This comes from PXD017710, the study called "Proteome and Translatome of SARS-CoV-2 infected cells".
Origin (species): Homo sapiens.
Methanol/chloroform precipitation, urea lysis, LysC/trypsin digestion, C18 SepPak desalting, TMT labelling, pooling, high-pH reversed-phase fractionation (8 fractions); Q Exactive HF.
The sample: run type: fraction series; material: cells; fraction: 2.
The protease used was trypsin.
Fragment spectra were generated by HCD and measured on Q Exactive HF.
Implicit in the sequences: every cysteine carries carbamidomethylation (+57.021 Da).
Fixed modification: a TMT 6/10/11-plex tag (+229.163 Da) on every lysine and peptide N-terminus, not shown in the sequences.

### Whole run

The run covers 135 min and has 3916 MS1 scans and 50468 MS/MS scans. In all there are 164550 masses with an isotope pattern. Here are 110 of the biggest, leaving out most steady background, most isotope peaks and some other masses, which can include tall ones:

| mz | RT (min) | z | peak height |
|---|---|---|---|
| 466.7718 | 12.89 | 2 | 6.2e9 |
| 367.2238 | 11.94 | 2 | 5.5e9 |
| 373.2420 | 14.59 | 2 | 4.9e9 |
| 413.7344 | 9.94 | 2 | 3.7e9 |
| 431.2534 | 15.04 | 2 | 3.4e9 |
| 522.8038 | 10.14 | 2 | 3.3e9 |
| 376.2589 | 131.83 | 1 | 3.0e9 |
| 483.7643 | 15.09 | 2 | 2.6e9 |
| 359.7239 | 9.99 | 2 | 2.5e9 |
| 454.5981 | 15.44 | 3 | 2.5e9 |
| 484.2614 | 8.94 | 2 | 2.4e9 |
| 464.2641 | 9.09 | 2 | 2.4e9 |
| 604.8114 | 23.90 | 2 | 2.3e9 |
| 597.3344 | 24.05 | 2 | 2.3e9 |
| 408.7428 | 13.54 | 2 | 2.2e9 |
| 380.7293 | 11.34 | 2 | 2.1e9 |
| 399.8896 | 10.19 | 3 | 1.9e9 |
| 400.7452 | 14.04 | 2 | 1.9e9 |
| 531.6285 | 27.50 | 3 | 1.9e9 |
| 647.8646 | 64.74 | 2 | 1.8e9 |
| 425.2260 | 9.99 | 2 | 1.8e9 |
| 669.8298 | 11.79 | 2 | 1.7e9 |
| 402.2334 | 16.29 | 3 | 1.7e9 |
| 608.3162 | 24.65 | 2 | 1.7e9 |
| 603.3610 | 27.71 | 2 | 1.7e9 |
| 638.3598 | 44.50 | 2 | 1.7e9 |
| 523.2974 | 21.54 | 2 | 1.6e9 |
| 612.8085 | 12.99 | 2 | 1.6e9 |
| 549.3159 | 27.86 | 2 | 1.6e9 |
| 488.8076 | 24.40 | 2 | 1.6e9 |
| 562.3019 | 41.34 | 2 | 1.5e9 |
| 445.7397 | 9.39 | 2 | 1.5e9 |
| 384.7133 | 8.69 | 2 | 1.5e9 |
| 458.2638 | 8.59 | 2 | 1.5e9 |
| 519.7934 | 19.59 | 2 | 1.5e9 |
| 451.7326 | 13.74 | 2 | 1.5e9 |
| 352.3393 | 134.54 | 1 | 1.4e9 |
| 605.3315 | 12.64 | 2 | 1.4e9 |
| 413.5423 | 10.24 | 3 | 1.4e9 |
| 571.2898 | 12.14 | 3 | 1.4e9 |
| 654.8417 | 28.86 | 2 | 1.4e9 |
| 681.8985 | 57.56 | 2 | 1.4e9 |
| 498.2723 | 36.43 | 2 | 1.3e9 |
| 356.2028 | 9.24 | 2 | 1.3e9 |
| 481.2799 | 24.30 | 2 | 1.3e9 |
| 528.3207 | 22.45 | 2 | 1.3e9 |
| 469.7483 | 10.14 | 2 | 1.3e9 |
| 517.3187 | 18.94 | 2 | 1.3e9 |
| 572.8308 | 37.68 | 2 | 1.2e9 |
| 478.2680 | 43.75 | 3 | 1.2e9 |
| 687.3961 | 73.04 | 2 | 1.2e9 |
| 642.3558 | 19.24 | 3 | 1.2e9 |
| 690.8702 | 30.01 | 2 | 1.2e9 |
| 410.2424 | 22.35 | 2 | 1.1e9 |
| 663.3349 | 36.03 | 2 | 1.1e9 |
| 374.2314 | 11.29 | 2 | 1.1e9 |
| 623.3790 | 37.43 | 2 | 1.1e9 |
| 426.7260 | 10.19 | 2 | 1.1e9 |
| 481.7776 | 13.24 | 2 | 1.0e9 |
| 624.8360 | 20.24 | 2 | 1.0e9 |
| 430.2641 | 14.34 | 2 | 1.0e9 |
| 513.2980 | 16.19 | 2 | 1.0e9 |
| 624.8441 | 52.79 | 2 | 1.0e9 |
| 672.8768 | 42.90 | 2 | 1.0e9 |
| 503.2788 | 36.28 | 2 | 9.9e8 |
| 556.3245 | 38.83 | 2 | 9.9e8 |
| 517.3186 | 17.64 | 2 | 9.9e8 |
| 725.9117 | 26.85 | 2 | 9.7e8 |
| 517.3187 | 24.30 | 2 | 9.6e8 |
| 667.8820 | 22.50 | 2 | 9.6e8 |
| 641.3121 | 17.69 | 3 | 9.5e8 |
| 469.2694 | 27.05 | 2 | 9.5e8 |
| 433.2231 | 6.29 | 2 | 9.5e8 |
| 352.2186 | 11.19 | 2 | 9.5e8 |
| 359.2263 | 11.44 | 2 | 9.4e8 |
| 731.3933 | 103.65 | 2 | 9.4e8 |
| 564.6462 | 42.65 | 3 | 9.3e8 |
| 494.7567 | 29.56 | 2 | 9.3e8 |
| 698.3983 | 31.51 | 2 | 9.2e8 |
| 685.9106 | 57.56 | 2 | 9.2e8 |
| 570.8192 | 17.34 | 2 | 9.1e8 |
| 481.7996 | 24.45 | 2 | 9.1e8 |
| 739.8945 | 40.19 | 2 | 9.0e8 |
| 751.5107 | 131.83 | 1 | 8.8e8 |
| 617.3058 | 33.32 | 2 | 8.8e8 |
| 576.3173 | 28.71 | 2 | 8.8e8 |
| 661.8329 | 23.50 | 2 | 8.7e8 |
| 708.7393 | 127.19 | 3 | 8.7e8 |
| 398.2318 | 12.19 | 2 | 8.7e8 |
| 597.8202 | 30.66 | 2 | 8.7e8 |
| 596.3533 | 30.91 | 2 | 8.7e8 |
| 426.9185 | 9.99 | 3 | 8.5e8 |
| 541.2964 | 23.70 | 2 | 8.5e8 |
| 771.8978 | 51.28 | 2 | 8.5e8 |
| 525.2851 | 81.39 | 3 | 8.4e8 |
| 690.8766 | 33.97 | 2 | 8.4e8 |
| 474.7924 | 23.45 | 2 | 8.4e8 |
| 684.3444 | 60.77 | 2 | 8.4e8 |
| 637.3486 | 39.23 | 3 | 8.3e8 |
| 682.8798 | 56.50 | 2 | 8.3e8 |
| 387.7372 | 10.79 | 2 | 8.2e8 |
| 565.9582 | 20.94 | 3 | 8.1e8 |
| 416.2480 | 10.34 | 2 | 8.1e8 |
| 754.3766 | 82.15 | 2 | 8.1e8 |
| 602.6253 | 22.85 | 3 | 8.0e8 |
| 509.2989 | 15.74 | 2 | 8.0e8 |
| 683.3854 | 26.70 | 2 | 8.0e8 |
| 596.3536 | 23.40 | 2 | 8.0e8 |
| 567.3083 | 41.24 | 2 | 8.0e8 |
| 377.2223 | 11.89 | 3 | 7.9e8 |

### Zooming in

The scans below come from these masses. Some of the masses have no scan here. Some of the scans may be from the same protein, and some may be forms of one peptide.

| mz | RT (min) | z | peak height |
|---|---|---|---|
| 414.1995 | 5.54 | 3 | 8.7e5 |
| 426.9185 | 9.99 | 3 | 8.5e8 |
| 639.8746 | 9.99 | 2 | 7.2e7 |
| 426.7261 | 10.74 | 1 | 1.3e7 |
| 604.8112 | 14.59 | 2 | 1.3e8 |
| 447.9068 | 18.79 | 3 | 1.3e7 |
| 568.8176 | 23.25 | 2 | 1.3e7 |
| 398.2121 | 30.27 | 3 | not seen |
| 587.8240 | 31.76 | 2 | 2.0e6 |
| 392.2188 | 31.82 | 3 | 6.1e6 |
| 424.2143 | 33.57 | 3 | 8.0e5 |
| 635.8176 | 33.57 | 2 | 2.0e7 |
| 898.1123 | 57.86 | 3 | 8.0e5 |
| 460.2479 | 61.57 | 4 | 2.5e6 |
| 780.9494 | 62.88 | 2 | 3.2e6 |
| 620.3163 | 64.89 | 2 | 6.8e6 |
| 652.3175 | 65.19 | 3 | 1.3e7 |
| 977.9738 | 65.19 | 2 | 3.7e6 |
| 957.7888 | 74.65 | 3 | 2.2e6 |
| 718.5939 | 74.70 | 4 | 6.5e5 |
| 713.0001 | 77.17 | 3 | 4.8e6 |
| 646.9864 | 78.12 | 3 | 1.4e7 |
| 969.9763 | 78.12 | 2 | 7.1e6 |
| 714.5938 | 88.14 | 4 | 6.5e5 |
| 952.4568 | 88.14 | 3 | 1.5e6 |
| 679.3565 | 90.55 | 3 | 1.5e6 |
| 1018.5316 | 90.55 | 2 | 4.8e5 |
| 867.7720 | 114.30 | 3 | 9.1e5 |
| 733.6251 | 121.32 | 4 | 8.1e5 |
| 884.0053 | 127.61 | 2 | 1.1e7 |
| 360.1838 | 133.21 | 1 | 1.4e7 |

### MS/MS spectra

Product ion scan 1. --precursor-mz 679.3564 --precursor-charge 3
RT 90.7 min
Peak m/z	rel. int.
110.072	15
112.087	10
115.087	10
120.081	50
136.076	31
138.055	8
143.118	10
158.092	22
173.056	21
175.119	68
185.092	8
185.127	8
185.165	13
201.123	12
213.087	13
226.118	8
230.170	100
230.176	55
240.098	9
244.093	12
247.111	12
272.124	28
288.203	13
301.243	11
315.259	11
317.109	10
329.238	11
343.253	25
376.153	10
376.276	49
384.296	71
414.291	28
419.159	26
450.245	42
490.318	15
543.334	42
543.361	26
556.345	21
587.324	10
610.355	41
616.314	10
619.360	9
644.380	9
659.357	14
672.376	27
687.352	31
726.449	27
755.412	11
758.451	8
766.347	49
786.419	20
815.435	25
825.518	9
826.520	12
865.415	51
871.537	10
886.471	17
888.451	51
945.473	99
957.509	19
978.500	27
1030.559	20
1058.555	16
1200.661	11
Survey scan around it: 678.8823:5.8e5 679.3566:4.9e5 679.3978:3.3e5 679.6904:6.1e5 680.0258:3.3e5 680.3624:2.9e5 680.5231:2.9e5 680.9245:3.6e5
Likeliest peptide: LAEETDGIIVSNDQFR
Est. probability: 99%
Protein: Protein KHNYN (KHNYN, O15037)
Fragment annotation: {"230.170": "tag ion", "945.473": "b(7)", "175.119": "y(1)", "865.415": "y(7)", "888.451": "b(6)", "120.081": "imm(F)", "766.347": "y(6)", "450.245": "y(3)", "543.334": "b(3)", "414.291": "b(2)", "978.500": "y(8)", "672.376": "b(4)", "343.253": "b(1)", "158.092": "y(1)-NH3", "1030.559": "a(8)", "1058.555": "b(8)", "315.259": "a(1)", "755.412": "b(5)-H2O", "112.087": "imm(R-NH3)", "317.109": "internal SND", "644.380": "a(4)"}
Probable co-eluting peptide: VEEIDAAILR, charge 2, m/z 679.40; its peaks: y(2) 288.203, y(5) 543.361, b(3) 587.324, b(5) 815.435, b(6) 886.471, b(7) 957.509

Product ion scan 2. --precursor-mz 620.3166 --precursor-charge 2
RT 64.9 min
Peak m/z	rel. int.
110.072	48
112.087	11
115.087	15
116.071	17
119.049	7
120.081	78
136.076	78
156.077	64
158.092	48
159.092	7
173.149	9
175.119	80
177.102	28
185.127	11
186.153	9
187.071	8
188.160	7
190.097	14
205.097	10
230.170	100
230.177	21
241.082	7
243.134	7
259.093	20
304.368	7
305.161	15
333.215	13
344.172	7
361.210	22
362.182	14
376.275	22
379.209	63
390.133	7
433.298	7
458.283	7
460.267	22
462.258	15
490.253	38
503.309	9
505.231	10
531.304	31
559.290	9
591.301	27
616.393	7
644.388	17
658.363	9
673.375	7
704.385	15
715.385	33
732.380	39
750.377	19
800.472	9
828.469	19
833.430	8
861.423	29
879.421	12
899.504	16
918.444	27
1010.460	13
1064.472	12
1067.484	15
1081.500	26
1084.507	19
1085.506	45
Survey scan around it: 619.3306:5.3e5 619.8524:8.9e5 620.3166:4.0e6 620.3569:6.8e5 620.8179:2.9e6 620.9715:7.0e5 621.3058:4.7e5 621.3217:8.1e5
Likeliest peptide: MEEIEGFR
Est. probability: 99%
Protein: Probable ATP-dependent RNA helicase DDX56 (DDX56, Q9NY93)
Fragment annotation: {"230.170": "tag ion", "175.119": "y(1)", "120.081": "imm(F)", "379.209": "y(3)", "158.092": "y(1)-NH3", "732.380": "b(4)", "490.253": "b(2)", "861.423": "b(5)", "918.444": "b(6)", "591.301": "a(3)", "361.210": "b(1)", "750.377": "y(6)", "704.385": "a(4)", "305.161": "y(2)-NH3", "462.258": "a(2)", "362.182": "y(3)-NH3", "333.215": "a(1)", "879.421": "y(7)", "112.087": "imm(R-NH3)", "833.430": "a(5)"}

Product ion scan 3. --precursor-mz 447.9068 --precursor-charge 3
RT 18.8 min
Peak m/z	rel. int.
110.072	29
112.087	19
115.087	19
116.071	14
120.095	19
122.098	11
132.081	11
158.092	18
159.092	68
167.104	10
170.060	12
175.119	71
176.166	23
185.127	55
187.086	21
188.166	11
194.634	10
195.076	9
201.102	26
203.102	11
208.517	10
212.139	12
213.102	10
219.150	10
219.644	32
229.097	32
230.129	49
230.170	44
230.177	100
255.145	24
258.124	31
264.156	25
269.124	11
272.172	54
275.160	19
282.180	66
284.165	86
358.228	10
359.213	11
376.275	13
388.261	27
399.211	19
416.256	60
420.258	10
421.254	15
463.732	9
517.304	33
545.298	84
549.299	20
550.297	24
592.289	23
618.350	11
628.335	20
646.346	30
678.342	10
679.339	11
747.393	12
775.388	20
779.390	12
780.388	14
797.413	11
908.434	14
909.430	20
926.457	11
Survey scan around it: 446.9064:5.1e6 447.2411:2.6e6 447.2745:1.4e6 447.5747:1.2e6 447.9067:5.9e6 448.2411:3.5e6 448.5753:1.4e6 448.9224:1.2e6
Likeliest peptide: QYFEEIQR
Est. probability: 80%
Also possible: another sequence or form [20%]
Protein: Nuclear receptor coactivator 5 (NCOA5, Q9HCD5), if the peptide is right
Fragment annotation: {"545.298": "y(4)", "175.119": "y(1)", "416.256": "y(3)", "230.170": "tag ion", "909.430": "b(5)-NH3", "112.087": "imm(R-NH3)", "158.092": "y(1)-NH3", "780.388": "b(4)-NH3", "908.434": "b(5)-H2O", "779.390": "b(4)-H2O", "797.413": "b(4)", "926.457": "b(5)", "358.228": "b(1)"}

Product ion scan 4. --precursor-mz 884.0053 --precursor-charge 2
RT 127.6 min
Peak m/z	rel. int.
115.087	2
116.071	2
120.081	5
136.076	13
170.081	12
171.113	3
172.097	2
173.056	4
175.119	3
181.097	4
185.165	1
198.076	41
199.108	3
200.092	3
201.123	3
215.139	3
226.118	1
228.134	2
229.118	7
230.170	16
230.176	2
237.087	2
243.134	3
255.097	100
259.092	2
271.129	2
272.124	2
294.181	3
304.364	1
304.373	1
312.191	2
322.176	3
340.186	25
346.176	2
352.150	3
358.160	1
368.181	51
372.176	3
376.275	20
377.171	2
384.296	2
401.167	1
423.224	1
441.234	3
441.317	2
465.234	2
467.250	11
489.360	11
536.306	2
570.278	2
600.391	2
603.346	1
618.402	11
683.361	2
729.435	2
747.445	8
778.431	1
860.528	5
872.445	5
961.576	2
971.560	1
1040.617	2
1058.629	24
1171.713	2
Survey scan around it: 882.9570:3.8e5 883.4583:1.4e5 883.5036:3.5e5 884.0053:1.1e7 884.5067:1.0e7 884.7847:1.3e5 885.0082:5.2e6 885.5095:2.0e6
Likeliest peptide: unidentified

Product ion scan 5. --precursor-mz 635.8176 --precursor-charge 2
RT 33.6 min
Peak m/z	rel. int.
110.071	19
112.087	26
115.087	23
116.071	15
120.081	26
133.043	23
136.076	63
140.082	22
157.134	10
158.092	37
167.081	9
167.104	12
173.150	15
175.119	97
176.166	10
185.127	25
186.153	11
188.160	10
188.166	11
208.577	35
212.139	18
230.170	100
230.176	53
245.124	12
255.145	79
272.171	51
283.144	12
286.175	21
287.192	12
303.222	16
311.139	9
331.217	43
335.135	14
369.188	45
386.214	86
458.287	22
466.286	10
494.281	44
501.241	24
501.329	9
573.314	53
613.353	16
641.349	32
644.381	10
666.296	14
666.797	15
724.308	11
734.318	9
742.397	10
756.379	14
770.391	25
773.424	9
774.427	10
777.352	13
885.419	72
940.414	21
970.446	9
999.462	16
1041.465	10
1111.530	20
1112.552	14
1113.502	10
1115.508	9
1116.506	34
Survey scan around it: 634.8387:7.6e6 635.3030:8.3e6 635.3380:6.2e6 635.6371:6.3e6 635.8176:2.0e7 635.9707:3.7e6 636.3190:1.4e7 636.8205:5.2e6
Likeliest peptide: TYFEDNPR
Est. probability: 99%
Protein: Probable ATP-dependent RNA helicase DDX56 (DDX56, Q9NY93)
Fragment annotation: {"230.170": "tag ion", "175.119": "y(1)", "386.214": "y(3)", "255.145": "y(2)-NH3", "885.419": "b(5)", "136.076": "imm(Y)", "272.171": "y(2)", "369.188": "y(3)-NH3", "494.281": "b(2)", "331.217": "b(1)", "158.092": "y(1)-NH3", "641.349": "b(3)", "120.081": "imm(F)", "112.087": "imm(R-NH3)", "770.391": "b(4)", "501.241": "y(4)", "940.414": "y(7)", "999.462": "b(6)", "303.222": "a(1)", "613.353": "a(3)", "777.352": "y(6)", "283.144": "internal YF-CO", "742.397": "a(4)", "466.286": "a(2)", "311.139": "internal YF"}

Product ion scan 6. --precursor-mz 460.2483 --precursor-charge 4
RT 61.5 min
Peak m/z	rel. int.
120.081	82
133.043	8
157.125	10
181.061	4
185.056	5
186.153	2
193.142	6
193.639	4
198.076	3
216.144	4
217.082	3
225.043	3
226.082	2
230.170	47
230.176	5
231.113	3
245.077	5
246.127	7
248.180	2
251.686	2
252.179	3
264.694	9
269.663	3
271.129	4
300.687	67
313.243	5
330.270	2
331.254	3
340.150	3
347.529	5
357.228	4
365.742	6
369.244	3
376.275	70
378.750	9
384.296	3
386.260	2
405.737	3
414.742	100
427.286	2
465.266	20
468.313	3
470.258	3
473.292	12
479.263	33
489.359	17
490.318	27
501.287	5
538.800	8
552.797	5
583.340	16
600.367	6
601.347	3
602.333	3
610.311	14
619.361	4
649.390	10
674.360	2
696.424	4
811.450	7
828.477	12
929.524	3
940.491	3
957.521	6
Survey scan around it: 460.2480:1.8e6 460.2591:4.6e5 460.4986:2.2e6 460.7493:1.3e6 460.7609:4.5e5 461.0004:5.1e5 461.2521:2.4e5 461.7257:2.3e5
Likeliest peptide: RVDIDEFDENK
Est. probability: 99%
Protein: Actin-related protein 2/3 complex subunit 5-like protein (ARPC5L, Q9BPX5)
Fragment annotation: {"414.742": "b(5)++", "120.081": "imm(F)", "376.275": "y(1)", "300.687": "b(3)++", "230.170": "tag ion", "479.263": "b(6)++", "490.318": "y(2)", "583.340": "b(3)-NH3", "610.311": "b(8)++", "473.292": "y(2)-NH3", "828.477": "b(5)", "811.450": "b(5)-NH3", "600.367": "b(3)", "957.521": "b(6)", "245.077": "internal DE", "552.797": "b(7)++", "357.228": "b(4)++", "696.424": "b(4)-NH3", "619.361": "y(3)", "193.639": "b(1)++", "601.347": "y(3)-H2O", "217.082": "internal DE-CO", "470.258": "b(6)-H2O++", "405.737": "b(5)-H2O++", "602.333": "y(3)-NH3", "468.313": "b(2)-NH3", "940.491": "b(6)-NH3", "929.524": "a(6)"}

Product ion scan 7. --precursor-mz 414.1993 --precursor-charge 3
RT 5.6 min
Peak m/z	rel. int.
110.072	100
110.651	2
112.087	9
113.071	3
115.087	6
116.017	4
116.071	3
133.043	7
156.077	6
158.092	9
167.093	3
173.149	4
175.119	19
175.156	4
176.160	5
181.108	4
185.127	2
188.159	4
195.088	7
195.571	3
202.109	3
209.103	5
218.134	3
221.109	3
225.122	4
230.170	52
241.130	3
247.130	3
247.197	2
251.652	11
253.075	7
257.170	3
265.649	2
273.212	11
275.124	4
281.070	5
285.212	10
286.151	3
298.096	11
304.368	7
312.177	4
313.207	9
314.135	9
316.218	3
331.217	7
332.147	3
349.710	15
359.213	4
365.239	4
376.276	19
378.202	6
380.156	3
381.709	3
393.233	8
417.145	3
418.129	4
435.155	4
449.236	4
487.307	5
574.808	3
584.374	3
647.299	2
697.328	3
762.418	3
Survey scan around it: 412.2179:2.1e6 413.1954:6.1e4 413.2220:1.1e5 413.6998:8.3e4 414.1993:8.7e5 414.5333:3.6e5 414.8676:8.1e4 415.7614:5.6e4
Likeliest peptide: YHM(ox)DHHR
Est. probability: 95%
Protein: Sphingolipid delta(4)-desaturase DES1 (DEGS1, O15121)
Fragment annotation: {"110.072": "imm(H)", "230.170": "tag ion", "175.119": "y(1)", "112.087": "imm(R-NH3)", "158.092": "y(1)-NH3", "393.233": "b(1)", "449.236": "y(3)", "312.177": "y(2)", "365.239": "a(1)", "225.122": "y(3)++", "265.649": "b(2)++", "647.299": "y(5)-CH4SO"}

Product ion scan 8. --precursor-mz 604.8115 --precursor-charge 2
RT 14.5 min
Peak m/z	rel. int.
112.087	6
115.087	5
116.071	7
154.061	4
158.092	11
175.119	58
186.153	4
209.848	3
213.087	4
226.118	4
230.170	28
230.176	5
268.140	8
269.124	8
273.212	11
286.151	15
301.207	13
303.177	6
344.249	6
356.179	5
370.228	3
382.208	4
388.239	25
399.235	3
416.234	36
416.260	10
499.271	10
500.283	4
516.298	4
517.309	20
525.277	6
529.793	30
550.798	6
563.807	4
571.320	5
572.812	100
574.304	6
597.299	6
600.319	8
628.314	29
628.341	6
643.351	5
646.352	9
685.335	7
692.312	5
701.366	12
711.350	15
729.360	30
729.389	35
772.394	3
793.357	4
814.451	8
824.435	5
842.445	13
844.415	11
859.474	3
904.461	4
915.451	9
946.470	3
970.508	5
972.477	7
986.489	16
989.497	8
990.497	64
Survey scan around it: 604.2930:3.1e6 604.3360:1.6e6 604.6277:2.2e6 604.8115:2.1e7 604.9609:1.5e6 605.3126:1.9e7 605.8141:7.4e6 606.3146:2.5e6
Likeliest peptide: ADM(ox)ETLQR
Est. probability: 99%
Protein: Threonine--tRNA ligase 1, cytoplasmic (TARS1, P26639)
Fragment annotation: {"572.812": "p-CH4SO++", "175.119": "y(1)", "416.234": "b(2)", "729.389": "y(6)-CH4SO", "729.360": "b(5)-CH4SO", "628.314": "b(4)-CH4SO", "230.170": "tag ion", "388.239": "a(2)", "517.309": "y(4)", "286.151": "y(2)-NH3", "301.207": "b(1)", "842.445": "b(6)-CH4SO", "844.415": "y(7)-CH4SO", "158.092": "y(1)-NH3", "273.212": "a(1)", "416.260": "y(3)", "499.271": "b(3)-CH4SO", "646.352": "y(5)", "303.177": "y(2)", "628.341": "y(5)-H2O", "112.087": "imm(R-NH3)", "692.312": "b(4)", "970.508": "b(7)-CH4SO", "500.283": "y(4)-NH3", "793.357": "b(5)", "399.235": "y(3)-NH3"}

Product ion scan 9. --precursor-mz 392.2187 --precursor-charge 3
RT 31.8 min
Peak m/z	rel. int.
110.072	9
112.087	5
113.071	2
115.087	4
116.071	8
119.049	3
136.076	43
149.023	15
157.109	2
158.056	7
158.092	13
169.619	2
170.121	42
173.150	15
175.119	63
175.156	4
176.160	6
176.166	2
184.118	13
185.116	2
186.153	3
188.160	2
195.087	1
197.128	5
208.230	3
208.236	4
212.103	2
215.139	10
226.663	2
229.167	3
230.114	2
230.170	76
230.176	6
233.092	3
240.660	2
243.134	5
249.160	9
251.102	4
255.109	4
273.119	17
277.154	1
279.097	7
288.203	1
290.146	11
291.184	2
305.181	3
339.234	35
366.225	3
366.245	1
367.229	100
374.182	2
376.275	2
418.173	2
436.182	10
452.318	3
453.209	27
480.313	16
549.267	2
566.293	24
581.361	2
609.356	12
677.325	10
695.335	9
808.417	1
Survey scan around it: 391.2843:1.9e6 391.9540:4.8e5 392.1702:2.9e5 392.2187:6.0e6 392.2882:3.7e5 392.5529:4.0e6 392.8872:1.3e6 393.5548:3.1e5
Likeliest peptide: HLELYDR
Est. probability: 99%
Protein: U3 small nucleolar RNA-associated protein 15 homolog (UTP15, Q8TED0)
Fragment annotation: {"367.229": "b(1)", "230.170": "tag ion", "175.119": "y(1)", "136.076": "imm(Y)", "339.234": "a(1)", "453.209": "y(3)", "566.293": "y(4)", "273.119": "y(2)-NH3", "480.313": "b(2)", "184.118": "b(1)++", "158.092": "y(1)-NH3", "609.356": "b(3)", "290.146": "y(2)", "215.139": "internal LE-CO", "436.182": "y(3)-NH3", "677.325": "y(5)-H2O", "695.335": "y(5)", "110.072": "imm(H)", "249.160": "internal LY-CO", "279.097": "internal YD", "243.134": "internal LE", "112.087": "imm(R-NH3)", "251.102": "internal YD-CO", "305.181": "b(3)++", "452.318": "a(2)", "581.361": "a(3)", "549.267": "y(4)-NH3", "240.660": "b(2)++", "157.109": "y(1)-H2O", "808.417": "y(6)", "277.154": "internal LY"}

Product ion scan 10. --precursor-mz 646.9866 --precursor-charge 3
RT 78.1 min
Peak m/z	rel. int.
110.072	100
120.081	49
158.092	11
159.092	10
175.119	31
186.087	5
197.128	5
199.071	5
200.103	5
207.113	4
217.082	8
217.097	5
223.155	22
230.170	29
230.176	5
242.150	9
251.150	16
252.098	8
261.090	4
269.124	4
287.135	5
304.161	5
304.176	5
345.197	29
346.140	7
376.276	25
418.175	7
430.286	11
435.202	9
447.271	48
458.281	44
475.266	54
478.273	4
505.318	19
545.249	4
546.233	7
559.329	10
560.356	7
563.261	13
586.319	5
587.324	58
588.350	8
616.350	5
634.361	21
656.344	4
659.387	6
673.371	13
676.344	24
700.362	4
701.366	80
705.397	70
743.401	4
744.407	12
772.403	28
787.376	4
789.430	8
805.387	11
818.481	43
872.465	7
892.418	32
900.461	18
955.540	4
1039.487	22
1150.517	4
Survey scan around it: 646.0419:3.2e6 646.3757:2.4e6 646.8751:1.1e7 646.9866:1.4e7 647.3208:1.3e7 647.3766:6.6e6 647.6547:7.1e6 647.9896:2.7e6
Likeliest peptide: DLENAQFSEIQMER
Est. probability: 99%
Protein: Thiol S-methyltransferase TMT1B (TMT1B, Q6UX53)
Fragment annotation: {"701.366": "b(4)", "587.324": "b(3)", "120.081": "imm(F)", "458.281": "b(2)", "892.418": "y(7)", "175.119": "y(1)", "345.197": "b(1)", "230.170": "tag ion", "772.403": "b(5)", "676.344": "y(5)", "1039.487": "y(8)", "900.461": "b(6)", "563.261": "y(4)", "673.371": "a(4)", "744.407": "a(5)", "430.286": "a(2)", "805.387": "y(6)", "158.092": "y(1)-NH3", "559.329": "a(3)", "435.202": "y(3)", "242.150": "internal IQ", "217.082": "internal SE", "872.465": "a(6)", "418.175": "y(3)-NH3", "546.233": "y(4)-NH3", "304.161": "y(2)", "287.135": "y(2)-NH3", "199.071": "internal SE-H2O", "186.087": "internal NA", "200.103": "internal AQ", "261.090": "internal ME", "545.249": "y(4)-H2O", "787.376": "y(6)-H2O", "1150.517": "y(9)-NH3"}

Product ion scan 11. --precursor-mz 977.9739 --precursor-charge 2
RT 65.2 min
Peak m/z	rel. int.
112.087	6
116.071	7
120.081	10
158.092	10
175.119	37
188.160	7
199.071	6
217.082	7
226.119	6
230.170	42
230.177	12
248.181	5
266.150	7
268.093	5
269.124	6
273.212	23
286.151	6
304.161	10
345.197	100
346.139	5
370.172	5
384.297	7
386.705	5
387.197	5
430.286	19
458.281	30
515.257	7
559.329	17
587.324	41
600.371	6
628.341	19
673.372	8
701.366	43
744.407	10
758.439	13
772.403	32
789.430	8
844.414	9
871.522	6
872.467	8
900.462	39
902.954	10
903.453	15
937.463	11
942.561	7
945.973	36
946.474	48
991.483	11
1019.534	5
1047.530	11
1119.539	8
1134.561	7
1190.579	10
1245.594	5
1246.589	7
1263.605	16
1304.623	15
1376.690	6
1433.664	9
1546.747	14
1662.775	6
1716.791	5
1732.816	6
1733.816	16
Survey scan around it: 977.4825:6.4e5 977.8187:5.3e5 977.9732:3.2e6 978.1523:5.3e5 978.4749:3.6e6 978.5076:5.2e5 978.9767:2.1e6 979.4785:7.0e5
Compared with scan 10, this peptide measures about 16.00 Da heavier. The peaks in common include that scan's b(1), b(2), b(3), b(4), b(5), b(6), y(1) and y(2).
Likeliest peptide: DLENAQFSEIQM(ox)ER
Est. probability: 99%
Protein: Thiol S-methyltransferase TMT1B (TMT1B, Q6UX53)
Fragment annotation: {"345.197": "b(1)", "946.474": "p-CH4SO++ iso1", "701.366": "b(4)", "230.170": "tag ion", "587.324": "b(3)", "900.462": "b(6)", "175.119": "y(1)", "945.973": "p-CH4SO++", "772.403": "b(5)", "458.281": "b(2)", "628.341": "y(5)-CH4SO", "430.286": "a(2)", "559.329": "a(3)", "1263.605": "b(9)", "1304.623": "y(11)-CH4SO", "1546.747": "y(13)-CH4SO", "991.483": "y(8)-CH4SO", "1047.530": "b(7)", "120.081": "imm(F)", "744.407": "a(5)", "158.092": "y(1)-NH3", "304.161": "y(2)", "1190.579": "y(10)-CH4SO", "1433.664": "y(12)-CH4SO", "844.414": "y(7)-CH4SO", "673.372": "a(4)", "1119.539": "y(9)-CH4SO", "872.467": "a(6)", "1134.561": "b(8)", "515.257": "y(4)-CH4SO", "1246.589": "b(9)-NH3", "217.082": "internal SE", "112.087": "imm(R-NH3)", "286.151": "y(2)-H2O", "199.071": "internal SE-H2O", "1376.690": "b(10)", "1019.534": "a(7)", "387.197": "y(3)-CH4SO", "1245.594": "b(9)-H2O"}

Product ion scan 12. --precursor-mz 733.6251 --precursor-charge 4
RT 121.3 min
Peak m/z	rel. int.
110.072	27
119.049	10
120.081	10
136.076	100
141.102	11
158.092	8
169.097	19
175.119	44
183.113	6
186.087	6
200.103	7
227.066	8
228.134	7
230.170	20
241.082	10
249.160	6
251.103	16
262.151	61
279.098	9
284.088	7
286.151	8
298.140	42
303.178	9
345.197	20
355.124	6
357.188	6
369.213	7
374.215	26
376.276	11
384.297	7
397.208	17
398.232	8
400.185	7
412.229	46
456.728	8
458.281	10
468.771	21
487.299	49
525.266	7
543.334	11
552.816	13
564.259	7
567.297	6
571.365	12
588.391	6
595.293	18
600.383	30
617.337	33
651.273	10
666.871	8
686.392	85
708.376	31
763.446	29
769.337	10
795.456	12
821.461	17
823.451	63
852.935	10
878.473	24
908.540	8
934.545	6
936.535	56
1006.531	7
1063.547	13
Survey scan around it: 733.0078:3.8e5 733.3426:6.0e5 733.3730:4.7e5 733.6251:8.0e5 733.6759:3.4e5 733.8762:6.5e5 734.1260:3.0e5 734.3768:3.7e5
Likeliest peptide: DILDHLPAEVQEDYGQDYILAQR via the M+1 peak
Est. probability: 99%
Protein: 17-beta-hydroxysteroid dehydrogenase type 2 (HSD17B2, P37059)
Fragment annotation: {"136.076": "imm(Y)", "686.392": "b(4)", "823.451": "b(5)", "936.535": "b(6)", "487.299": "y(4)", "412.229": "b(5)++", "175.119": "y(1)", "298.140": "internal PAE", "617.337": "b(9)++", "600.383": "y(5)", "763.446": "y(6)", "110.072": "imm(H)", "374.215": "y(3)", "878.473": "y(7)", "468.771": "b(6)++", "345.197": "b(1)", "230.170": "tag ion", "169.097": "internal PA", "397.208": "internal PAEV", "251.103": "internal DY-CO", "1063.547": "y(9)", "552.816": "b(8)++", "795.456": "a(5)", "571.365": "b(3)", "141.102": "internal PA-CO", "458.281": "b(2)", "852.935": "b(13)++", "303.178": "y(2)", "279.098": "internal DY", "908.540": "a(6)", "666.871": "b(10)++", "158.092": "y(1)-NH3", "286.151": "y(2)-NH3", "1006.531": "y(8)", "200.103": "internal AQ", "525.266": "internal PAEVQ", "228.134": "internal VQ", "357.188": "y(3)-NH3", "186.087": "internal GQ"}

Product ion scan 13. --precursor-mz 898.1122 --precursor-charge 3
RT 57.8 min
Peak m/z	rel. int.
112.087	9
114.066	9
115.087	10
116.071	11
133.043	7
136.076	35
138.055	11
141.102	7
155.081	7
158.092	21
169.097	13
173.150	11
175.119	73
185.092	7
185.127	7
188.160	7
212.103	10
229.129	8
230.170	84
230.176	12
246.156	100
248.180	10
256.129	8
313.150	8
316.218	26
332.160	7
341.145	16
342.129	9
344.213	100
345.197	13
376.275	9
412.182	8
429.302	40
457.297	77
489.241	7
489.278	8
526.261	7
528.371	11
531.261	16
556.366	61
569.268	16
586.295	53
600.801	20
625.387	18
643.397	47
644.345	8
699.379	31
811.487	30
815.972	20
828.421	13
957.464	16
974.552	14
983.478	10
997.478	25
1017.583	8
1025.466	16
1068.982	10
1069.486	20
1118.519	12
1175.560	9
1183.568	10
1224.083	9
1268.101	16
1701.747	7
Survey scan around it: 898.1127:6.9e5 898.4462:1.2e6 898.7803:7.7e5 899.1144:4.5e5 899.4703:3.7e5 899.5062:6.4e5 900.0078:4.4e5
Likeliest peptide: NLVSPAYCTQESREEIPGGEAR
Est. probability: 99%
Protein: Gamma-taxilin (TXLNG, Q9NUQ3)
Fragment annotation: {"246.156": "y(2)", "344.213": "b(1)", "230.170": "tag ion", "457.297": "b(2)", "175.119": "y(1)", "556.366": "b(3)", "586.295": "y(6)", "643.397": "b(4)", "429.302": "a(2)", "136.076": "imm(Y)", "699.379": "y(7)", "811.487": "b(6)", "316.218": "a(1)", "997.478": "b(15)++", "158.092": "y(1)-NH3", "1069.486": "y(19)++ iso1", "600.801": "y(11)++", "625.387": "b(4)-H2O", "341.145": "internal PGGE", "1025.466": "y(18)++", "569.268": "y(6)-NH3", "957.464": "y(9)", "974.552": "b(7)", "828.421": "y(8)", "169.097": "internal PA", "1118.519": "y(20)++", "528.371": "a(3)", "1068.982": "y(19)++", "212.103": "internal PGG", "1183.568": "y(11)-NH3", "112.087": "imm(R-NH3)", "1224.083": "b(20)++", "229.129": "y(2)-NH3", "412.182": "internal PGGEA", "256.129": "internal SPA", "133.043": "imm(C(cam))", "1701.747": "y(15)-NH3", "141.102": "internal PA-CO", "332.160": "internal PAY", "185.092": "internal SP", "155.081": "internal PG", "489.241": "y(5)"}

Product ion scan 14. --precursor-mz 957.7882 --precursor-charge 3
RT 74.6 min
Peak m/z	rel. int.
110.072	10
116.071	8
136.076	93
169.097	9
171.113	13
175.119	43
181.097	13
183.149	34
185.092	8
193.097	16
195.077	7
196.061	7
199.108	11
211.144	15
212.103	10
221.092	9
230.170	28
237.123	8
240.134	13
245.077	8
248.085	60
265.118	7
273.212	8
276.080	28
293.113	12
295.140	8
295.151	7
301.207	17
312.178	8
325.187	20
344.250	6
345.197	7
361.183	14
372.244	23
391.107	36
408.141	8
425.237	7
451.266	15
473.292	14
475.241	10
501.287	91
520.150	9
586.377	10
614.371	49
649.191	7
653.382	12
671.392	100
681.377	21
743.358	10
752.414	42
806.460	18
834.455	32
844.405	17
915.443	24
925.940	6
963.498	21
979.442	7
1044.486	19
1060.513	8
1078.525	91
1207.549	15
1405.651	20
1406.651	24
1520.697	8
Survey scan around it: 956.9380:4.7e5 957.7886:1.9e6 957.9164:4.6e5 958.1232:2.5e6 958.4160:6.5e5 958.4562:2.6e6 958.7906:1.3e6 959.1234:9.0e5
Likeliest peptide: AAEIGYEDPINPTYEATNAM(ox)YHR
Est. probability: 99%
Protein: Proline dehydrogenase 1, mitochondrial (PRODH, O43272)
Fragment annotation: {"671.392": "b(5)", "136.076": "imm(Y)", "1078.525": "b(8)", "501.287": "b(3)", "614.371": "b(4)", "175.119": "y(1)", "183.149": "internal PI-CO", "834.455": "b(6)", "230.170": "tag ion", "915.443": "y(8)-CH4SO", "1406.651": "y(12)-CH4SO iso1", "372.244": "b(2)", "963.498": "b(7)", "325.187": "internal PIN", "1405.651": "y(12)-CH4SO", "1044.486": "y(9)-CH4SO", "806.460": "a(6)", "301.207": "b(1)", "844.405": "y(7)-CH4SO", "193.097": "internal GY-CO", "211.144": "internal PI", "1207.549": "y(10)-CH4SO", "473.292": "a(3)", "181.097": "internal PT-H2O", "171.113": "internal IG", "293.113": "internal YE", "653.382": "b(5)-H2O", "199.108": "internal PT", "212.103": "internal NP", "110.072": "imm(H)", "475.241": "y(3)", "586.377": "a(4)", "743.358": "y(6)-CH4SO", "221.092": "internal GY", "273.212": "a(1)", "312.178": "y(2)", "1060.513": "b(8)-H2O", "245.077": "internal ED", "408.141": "internal YED", "237.123": "internal TY-CO", "979.442": "y(8)", "265.118": "internal TY", "295.151": "y(2)-NH3", "344.250": "a(2)"}

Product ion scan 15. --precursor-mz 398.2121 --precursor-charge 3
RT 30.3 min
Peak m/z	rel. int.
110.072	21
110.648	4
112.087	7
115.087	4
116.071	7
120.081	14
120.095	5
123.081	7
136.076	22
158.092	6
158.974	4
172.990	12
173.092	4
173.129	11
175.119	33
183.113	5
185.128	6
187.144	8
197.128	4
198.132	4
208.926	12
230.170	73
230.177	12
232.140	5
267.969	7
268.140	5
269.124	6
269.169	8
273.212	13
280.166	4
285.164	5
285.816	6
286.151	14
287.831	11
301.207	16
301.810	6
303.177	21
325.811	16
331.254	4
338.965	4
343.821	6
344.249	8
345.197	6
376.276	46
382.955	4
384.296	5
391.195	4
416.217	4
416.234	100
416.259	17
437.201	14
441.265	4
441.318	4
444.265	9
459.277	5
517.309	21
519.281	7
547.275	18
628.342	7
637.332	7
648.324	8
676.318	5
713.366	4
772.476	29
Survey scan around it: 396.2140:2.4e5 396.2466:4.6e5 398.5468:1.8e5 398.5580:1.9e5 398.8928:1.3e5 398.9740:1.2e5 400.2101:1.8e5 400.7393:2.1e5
Against scan 8, the neutral mass is about 15.99 Da lighter. Recurring here: scan 8's b(1), b(2), y(1), y(2), y(3) and y(4). Shifted by that mass: scan 8's b(4) to 676.318.
Likeliest peptide: ADMETLQR
Est. probability: 99%
Protein: Threonine--tRNA ligase 1, cytoplasmic (TARS1, P26639)
Fragment annotation: {"416.234": "b(2)", "230.170": "tag ion", "175.119": "y(1)", "303.177": "y(2)", "517.309": "y(4)", "547.275": "b(3)", "416.259": "y(3)", "301.207": "b(1)", "286.151": "y(2)-NH3", "273.212": "a(1)", "648.324": "a(4)", "628.342": "y(5)-H2O", "519.281": "a(3)", "112.087": "imm(R-NH3)", "158.092": "y(1)-NH3", "676.318": "b(4)"}

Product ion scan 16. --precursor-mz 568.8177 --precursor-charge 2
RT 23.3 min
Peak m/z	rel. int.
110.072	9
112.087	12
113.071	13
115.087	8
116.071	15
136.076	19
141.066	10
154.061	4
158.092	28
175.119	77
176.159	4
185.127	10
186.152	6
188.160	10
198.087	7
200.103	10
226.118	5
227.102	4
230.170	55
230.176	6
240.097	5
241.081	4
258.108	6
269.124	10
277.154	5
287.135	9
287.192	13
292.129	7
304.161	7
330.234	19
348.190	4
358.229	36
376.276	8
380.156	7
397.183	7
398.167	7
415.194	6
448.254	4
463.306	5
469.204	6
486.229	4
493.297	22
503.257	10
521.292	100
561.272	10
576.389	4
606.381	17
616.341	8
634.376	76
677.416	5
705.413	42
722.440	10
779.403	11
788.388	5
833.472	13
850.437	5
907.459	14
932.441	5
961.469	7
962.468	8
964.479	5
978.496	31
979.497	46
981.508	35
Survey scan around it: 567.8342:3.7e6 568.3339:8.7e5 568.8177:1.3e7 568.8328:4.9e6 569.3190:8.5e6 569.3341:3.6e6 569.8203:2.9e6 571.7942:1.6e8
Likeliest peptide: GAYLAQER
Est. probability: 99%
Protein: Proline dehydrogenase 1, mitochondrial (PRODH, O43272)
Fragment annotation: {"521.292": "b(3)", "175.119": "y(1)", "634.376": "b(4)", "230.170": "tag ion", "705.413": "b(5)", "358.229": "b(2)", "158.092": "y(1)-NH3", "493.297": "a(3)", "330.234": "a(2)", "136.076": "imm(Y)", "606.381": "a(4)", "833.472": "b(6)", "287.192": "b(1)", "112.087": "imm(R-NH3)", "779.403": "y(6)", "503.257": "y(4)", "185.127": "internal LA", "200.103": "internal AQ", "287.135": "y(2)-NH3", "616.341": "y(5)", "304.161": "y(2)", "415.194": "y(3)-NH3", "258.108": "internal QE", "277.154": "internal YL", "850.437": "y(7)", "677.416": "a(5)", "240.097": "internal QE-H2O", "486.229": "y(4)-NH3", "348.190": "internal AYL"}

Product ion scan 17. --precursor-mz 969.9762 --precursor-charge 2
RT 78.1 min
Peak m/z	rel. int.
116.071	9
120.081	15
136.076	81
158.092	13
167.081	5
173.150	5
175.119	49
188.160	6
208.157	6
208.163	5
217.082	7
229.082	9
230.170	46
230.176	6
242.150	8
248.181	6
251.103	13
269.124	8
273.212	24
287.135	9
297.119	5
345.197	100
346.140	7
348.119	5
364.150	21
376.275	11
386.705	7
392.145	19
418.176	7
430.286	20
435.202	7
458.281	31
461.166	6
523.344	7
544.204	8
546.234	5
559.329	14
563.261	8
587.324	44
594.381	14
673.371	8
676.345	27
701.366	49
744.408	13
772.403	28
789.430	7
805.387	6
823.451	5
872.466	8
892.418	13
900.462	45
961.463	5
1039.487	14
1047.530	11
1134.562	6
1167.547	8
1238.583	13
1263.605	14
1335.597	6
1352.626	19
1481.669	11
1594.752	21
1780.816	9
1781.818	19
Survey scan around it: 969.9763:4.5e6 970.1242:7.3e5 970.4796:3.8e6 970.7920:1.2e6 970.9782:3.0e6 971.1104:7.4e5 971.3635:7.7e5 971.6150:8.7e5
Same neutral mass as scan 10, at another charge and at about the same time. Recurring here: scan 10's b(6), y(1), y(3), y(4), y(5), y(6), y(7) and y(8).
Likeliest peptide: DLENAQFSEIQMER
Est. probability: 99%
Protein: Thiol S-methyltransferase TMT1B (TMT1B, Q6UX53)
Fragment annotation: {"345.197": "b(1)", "175.119": "y(1)", "701.366": "b(4)", "230.170": "tag ion", "900.462": "b(6)", "587.324": "b(3)", "458.281": "b(2)", "772.403": "b(5)", "676.345": "y(5)", "1594.752": "y(13)", "364.150": "internal FSE", "430.286": "a(2)", "1352.626": "y(11)", "120.081": "imm(F)", "1039.487": "y(8)", "1263.605": "b(9)", "559.329": "a(3)", "1238.583": "y(10)", "744.408": "a(5)", "892.418": "y(7)", "158.092": "y(1)-NH3", "1047.530": "b(7)", "1481.669": "y(12)", "287.135": "y(2)-NH3", "563.261": "y(4)", "673.371": "a(4)", "1167.547": "y(9)", "872.466": "a(6)", "242.150": "internal IQ", "346.140": "internal FSE-H2O", "217.082": "internal SE", "435.202": "y(3)", "418.176": "y(3)-NH3", "1335.597": "y(11)-NH3", "1134.562": "b(8)", "805.387": "y(6)", "546.234": "y(4)-NH3", "961.463": "p-NH3++"}

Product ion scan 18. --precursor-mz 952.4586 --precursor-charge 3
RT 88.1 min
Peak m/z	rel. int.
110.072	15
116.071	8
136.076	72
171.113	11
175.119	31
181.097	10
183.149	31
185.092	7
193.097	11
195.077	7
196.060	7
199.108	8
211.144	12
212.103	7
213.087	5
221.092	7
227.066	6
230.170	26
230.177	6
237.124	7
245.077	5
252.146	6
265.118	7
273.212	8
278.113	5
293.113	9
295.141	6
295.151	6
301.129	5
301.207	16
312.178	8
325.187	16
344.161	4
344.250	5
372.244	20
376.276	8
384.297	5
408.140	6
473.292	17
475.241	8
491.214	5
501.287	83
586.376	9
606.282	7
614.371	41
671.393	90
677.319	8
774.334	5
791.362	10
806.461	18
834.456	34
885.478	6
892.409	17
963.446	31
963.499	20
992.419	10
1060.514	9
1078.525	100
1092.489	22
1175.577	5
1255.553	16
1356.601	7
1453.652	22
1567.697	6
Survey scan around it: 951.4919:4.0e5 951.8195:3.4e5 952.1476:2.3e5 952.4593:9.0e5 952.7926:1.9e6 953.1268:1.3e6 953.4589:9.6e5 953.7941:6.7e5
Against scan 14, this peptide measures about 15.99 Da lighter. Shared peaks include scan 14's b(4), b(5), b(6), b(7), b(8), y(1), y(2) and y(3). Moved by the same mass: that scan's y(8) to 963.446.
Likeliest peptide: AAEIGYEDPINPTYEATNAMYHR
Est. probability: 99%
Protein: Proline dehydrogenase 1, mitochondrial (PRODH, O43272)
Fragment annotation: {"1078.525": "b(8)", "671.393": "b(5)", "501.287": "b(3)", "136.076": "imm(Y)", "614.371": "b(4)", "834.456": "b(6)", "175.119": "y(1)", "963.446": "y(8)", "183.149": "internal PI-CO", "230.170": "tag ion", "1092.489": "y(9)", "1453.652": "y(12)", "963.499": "b(7)", "372.244": "b(2)", "806.461": "a(6)", "892.409": "y(7)", "473.292": "a(3)", "325.187": "internal PIN", "301.207": "b(1)", "1255.553": "y(10)", "110.072": "imm(H)", "211.144": "internal PI", "171.113": "internal IG", "193.097": "internal GY-CO", "791.362": "y(6)", "181.097": "internal PT-H2O", "586.376": "a(4)", "293.113": "internal YE", "1060.514": "b(8)-H2O", "199.108": "internal PT", "312.178": "y(2)", "475.241": "y(3)", "677.319": "y(5)", "273.212": "a(1)", "606.282": "y(4)", "221.092": "internal GY", "265.118": "internal TY", "237.124": "internal TY-CO", "212.103": "internal NP", "185.092": "internal DP-CO", "1356.601": "y(11)", "227.066": "internal ED-H2O", "408.140": "internal YED", "295.151": "y(2)-NH3", "1567.697": "y(13)", "301.129": "internal YH", "1175.577": "b(9)", "245.077": "internal ED", "774.334": "y(6)-NH3", "344.250": "a(2)", "213.087": "internal DP", "491.214": "internal PTYE"}

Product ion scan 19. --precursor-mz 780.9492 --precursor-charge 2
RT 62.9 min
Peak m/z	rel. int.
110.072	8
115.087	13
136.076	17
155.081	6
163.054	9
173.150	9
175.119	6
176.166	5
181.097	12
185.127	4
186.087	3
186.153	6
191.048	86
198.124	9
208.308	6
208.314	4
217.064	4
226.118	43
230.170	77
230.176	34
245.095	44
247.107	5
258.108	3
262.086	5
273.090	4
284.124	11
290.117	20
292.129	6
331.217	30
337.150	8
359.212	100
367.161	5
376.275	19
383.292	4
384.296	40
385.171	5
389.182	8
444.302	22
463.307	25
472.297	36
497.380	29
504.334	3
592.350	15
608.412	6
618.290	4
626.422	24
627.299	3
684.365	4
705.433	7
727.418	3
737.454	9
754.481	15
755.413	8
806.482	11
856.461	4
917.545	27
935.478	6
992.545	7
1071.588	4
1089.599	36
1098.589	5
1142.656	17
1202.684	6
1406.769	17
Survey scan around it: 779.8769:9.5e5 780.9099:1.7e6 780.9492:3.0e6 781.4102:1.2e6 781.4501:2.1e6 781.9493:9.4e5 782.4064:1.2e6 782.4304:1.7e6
Likeliest peptide: ELPGETLESK
Est. probability: 99%
Protein: Cell growth regulator with EF hand domain protein 1 (CGREF1, Q99674)
Fragment annotation: {"359.212": "b(1)", "230.170": "tag ion", "472.297": "b(2)", "1089.599": "y(8)", "331.217": "a(1)", "463.307": "y(2)", "444.302": "a(2)", "376.275": "y(1)", "592.350": "y(3)", "806.482": "y(5)", "284.124": "internal PGE", "755.413": "b(5)", "992.545": "y(7)", "705.433": "y(4)", "1202.684": "y(9)", "385.171": "internal PGET", "1098.589": "b(8)", "856.461": "b(6)", "1071.588": "y(8)-H2O", "727.418": "a(5)", "627.299": "internal PGETLE"}

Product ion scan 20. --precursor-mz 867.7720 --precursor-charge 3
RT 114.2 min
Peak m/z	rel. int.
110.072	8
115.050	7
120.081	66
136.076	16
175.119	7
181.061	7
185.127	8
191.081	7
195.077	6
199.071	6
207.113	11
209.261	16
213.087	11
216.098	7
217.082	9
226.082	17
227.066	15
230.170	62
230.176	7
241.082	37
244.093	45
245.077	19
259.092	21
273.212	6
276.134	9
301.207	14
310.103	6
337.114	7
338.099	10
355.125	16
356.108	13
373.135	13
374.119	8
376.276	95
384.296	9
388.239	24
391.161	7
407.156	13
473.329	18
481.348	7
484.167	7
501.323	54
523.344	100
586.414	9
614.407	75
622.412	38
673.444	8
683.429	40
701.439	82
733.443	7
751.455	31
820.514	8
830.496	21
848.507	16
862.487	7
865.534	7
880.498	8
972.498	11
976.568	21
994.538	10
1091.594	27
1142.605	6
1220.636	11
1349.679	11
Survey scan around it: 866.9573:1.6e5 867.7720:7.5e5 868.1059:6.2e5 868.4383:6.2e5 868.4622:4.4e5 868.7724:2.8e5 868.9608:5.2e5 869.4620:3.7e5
Likeliest peptide: ASLLSFQDEEEENEEVFK
Est. probability: 99%
Protein: PAX3- and PAX7-binding protein 1 (PAXBP1, Q9Y5B6)
Fragment annotation: {"523.344": "y(2)", "376.276": "y(1)", "701.439": "b(5)", "614.407": "b(4)", "120.081": "imm(F)", "230.170": "tag ion", "501.323": "b(3)", "244.093": "internal QD", "683.429": "b(5)-H2O", "622.412": "y(3)", "241.082": "internal EE-H2O", "751.455": "y(4)", "1091.594": "b(8)", "388.239": "b(2)", "830.496": "b(6)-H2O", "976.568": "b(7)", "259.092": "internal EE", "245.077": "internal DE", "473.329": "a(3)", "848.507": "b(6)", "355.125": "internal QDE-H2O", "227.066": "internal DE-H2O", "301.207": "b(1)", "373.135": "internal QDE", "356.108": "internal DEE-H2O", "1220.636": "b(9)", "1349.679": "b(10)", "994.538": "y(6)", "276.134": "internal FQ", "217.082": "internal DE-CO", "586.414": "a(4)", "374.119": "internal DEE", "673.444": "a(5)", "880.498": "y(5)", "820.514": "a(6)", "391.161": "internal FQD", "862.487": "y(5)-H2O", "216.098": "internal QD-CO", "733.443": "y(4)-H2O", "273.212": "a(1)"}

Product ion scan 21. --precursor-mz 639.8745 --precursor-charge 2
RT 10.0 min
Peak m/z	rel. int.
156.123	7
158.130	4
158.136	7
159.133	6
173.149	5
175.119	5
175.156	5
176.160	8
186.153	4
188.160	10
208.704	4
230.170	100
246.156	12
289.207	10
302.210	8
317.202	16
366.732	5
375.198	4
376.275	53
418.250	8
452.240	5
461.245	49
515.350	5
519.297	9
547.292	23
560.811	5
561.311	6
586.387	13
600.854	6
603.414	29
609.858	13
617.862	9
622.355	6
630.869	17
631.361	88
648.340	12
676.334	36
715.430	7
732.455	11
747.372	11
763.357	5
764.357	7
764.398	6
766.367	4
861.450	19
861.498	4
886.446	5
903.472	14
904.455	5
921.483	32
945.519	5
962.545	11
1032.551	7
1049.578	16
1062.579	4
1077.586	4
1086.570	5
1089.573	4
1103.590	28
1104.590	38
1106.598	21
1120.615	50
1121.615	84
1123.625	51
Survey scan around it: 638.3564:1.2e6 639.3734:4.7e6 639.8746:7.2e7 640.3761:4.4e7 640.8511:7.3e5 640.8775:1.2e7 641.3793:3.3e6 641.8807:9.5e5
Likeliest peptide: STEEARK
Est. probability: 99%
Protein: Glucose-6-phosphate isomerase (GPI, P06744)
Fragment annotation: {"230.170": "tag ion", "631.361": "p-NH3++", "376.275": "y(1)", "676.334": "b(4)", "603.414": "y(3)", "547.292": "b(3)", "630.869": "p-H2O++", "317.202": "b(1)", "903.472": "b(6)", "586.387": "y(3)-NH3", "648.340": "a(4)", "732.455": "y(4)", "747.372": "b(5)", "962.545": "y(6)", "289.207": "a(1)", "519.297": "a(3)", "418.250": "b(2)", "715.430": "y(4)-NH3", "366.732": "y(4)++", "945.519": "y(6)-NH3", "886.446": "b(6)-NH3", "515.350": "y(2)-NH3", "452.240": "b(6)++", "861.498": "y(5)"}

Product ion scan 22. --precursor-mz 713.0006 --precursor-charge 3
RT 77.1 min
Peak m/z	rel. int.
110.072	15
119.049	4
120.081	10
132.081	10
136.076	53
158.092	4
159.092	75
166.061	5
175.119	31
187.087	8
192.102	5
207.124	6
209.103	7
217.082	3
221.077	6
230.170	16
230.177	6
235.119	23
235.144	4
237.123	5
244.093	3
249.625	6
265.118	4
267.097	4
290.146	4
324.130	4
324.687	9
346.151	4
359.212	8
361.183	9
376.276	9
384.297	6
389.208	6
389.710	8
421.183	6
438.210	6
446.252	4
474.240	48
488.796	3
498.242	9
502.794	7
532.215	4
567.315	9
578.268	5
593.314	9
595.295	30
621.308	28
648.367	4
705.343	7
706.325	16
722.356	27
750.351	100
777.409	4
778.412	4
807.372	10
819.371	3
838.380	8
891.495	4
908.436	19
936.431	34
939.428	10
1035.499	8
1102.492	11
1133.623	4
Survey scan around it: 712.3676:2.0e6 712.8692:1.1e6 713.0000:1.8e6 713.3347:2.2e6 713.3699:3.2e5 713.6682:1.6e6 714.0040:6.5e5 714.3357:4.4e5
Likeliest peptide: EDFEWVYTDQPHADR
Est. probability: 99%
Protein: Sphingolipid delta(4)-desaturase DES1 (DEGS1, O15121)
Fragment annotation: {"750.351": "b(4)", "159.092": "imm(W)", "136.076": "imm(Y)", "474.240": "b(2)", "936.431": "b(5)", "175.119": "y(1)", "595.295": "y(5)", "621.308": "b(3)", "722.356": "a(4)", "235.119": "internal PH", "908.436": "a(5)", "230.170": "tag ion", "706.325": "y(6)-NH3", "110.072": "imm(H)", "1102.492": "y(9)", "939.428": "y(8)", "120.081": "imm(F)", "593.314": "a(3)", "498.242": "y(4)", "361.183": "y(3)", "1035.499": "b(6)", "838.380": "y(7)", "359.212": "b(1)", "209.103": "internal HA", "705.343": "y(6)-H2O", "207.124": "internal PH-CO", "249.625": "y(4)++", "421.183": "internal PHAD", "237.123": "internal YT-CO", "578.268": "y(5)-NH3", "324.130": "internal HAD", "290.146": "y(2)", "265.118": "internal YT", "158.092": "y(1)-NH3", "217.082": "internal TD", "244.093": "internal DQ"}

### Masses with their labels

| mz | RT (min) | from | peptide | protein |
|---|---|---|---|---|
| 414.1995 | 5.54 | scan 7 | YHM(ox)DHHR | DEGS1 |
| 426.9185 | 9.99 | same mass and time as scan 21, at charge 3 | STEEARK | GPI |
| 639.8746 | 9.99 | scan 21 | STEEARK | GPI |
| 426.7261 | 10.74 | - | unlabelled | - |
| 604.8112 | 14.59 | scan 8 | ADM(ox)ETLQR | TARS1 |
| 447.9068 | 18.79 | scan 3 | QYFEEIQR (uncertain) | NCOA5, if the peptide is right |
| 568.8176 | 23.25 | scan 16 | GAYLAQER | PRODH |
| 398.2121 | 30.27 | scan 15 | ADMETLQR | TARS1 |
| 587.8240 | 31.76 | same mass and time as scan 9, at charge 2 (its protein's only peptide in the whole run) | HLELYDR | UTP15 (rests on one peptide) |
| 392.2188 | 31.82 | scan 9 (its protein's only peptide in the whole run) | HLELYDR | UTP15 (rests on one peptide) |
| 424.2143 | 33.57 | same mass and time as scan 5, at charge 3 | TYFEDNPR | DDX56 |
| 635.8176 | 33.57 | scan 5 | TYFEDNPR | DDX56 |
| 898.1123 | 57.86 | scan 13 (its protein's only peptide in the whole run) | NLVSPAYCTQESREEIPGGEAR | TXLNG (rests on one peptide) |
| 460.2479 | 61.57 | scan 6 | RVDIDEFDENK | ARPC5L |
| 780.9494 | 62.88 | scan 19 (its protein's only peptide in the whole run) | ELPGETLESK | CGREF1 (rests on one peptide) |
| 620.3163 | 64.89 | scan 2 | MEEIEGFR | DDX56 |
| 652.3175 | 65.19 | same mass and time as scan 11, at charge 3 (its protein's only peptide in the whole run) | DLENAQFSEIQM(ox)ER | TMT1B (rests on one peptide) |
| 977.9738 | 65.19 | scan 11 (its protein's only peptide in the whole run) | DLENAQFSEIQM(ox)ER | TMT1B (rests on one peptide) |
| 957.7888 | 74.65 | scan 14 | AAEIGYEDPINPTYEATNAM(ox)YHR | PRODH |
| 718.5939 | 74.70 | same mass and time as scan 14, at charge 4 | AAEIGYEDPINPTYEATNAM(ox)YHR | PRODH |
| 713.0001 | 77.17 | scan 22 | EDFEWVYTDQPHADR | DEGS1 |
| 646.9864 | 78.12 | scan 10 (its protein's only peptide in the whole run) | DLENAQFSEIQMER | TMT1B (rests on one peptide) |
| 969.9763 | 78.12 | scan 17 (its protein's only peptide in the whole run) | DLENAQFSEIQMER | TMT1B (rests on one peptide) |
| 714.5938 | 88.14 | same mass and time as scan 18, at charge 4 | AAEIGYEDPINPTYEATNAMYHR | PRODH |
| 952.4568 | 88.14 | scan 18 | AAEIGYEDPINPTYEATNAMYHR | PRODH |
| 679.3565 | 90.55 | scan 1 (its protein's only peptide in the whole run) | LAEETDGIIVSNDQFR | KHNYN (rests on one peptide) |
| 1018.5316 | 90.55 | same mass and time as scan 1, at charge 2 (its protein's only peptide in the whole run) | LAEETDGIIVSNDQFR | KHNYN (rests on one peptide) |
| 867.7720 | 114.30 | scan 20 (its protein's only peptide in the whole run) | ASLLSFQDEEEENEEVFK | PAXBP1 (rests on one peptide) |
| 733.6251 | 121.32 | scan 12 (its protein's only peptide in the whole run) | DILDHLPAEVQEDYGQDYILAQR via the M+1 peak | HSD17B2 (rests on one peptide) |
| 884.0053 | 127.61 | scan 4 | unlabelled | - |
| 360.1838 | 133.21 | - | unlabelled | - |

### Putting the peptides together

- Scans 2 and 5: 2 peptides of Probable ATP-dependent RNA helicase DDX56 (DDX56, Q9NY93). These scans cover residues 420-427 and 462-469 of its 547 residues.
- Scans 7 and 22: 2 peptides of Sphingolipid delta(4)-desaturase DES1 (DEGS1, O15121). These scans cover residues 8-22 and 127-133 of its 323 residues.
- Scans 14, 16 and 18: 2 peptides of Proline dehydrogenase 1, mitochondrial (PRODH, O43272). These scans cover residues 444-451 and 454-476 of its 600 residues.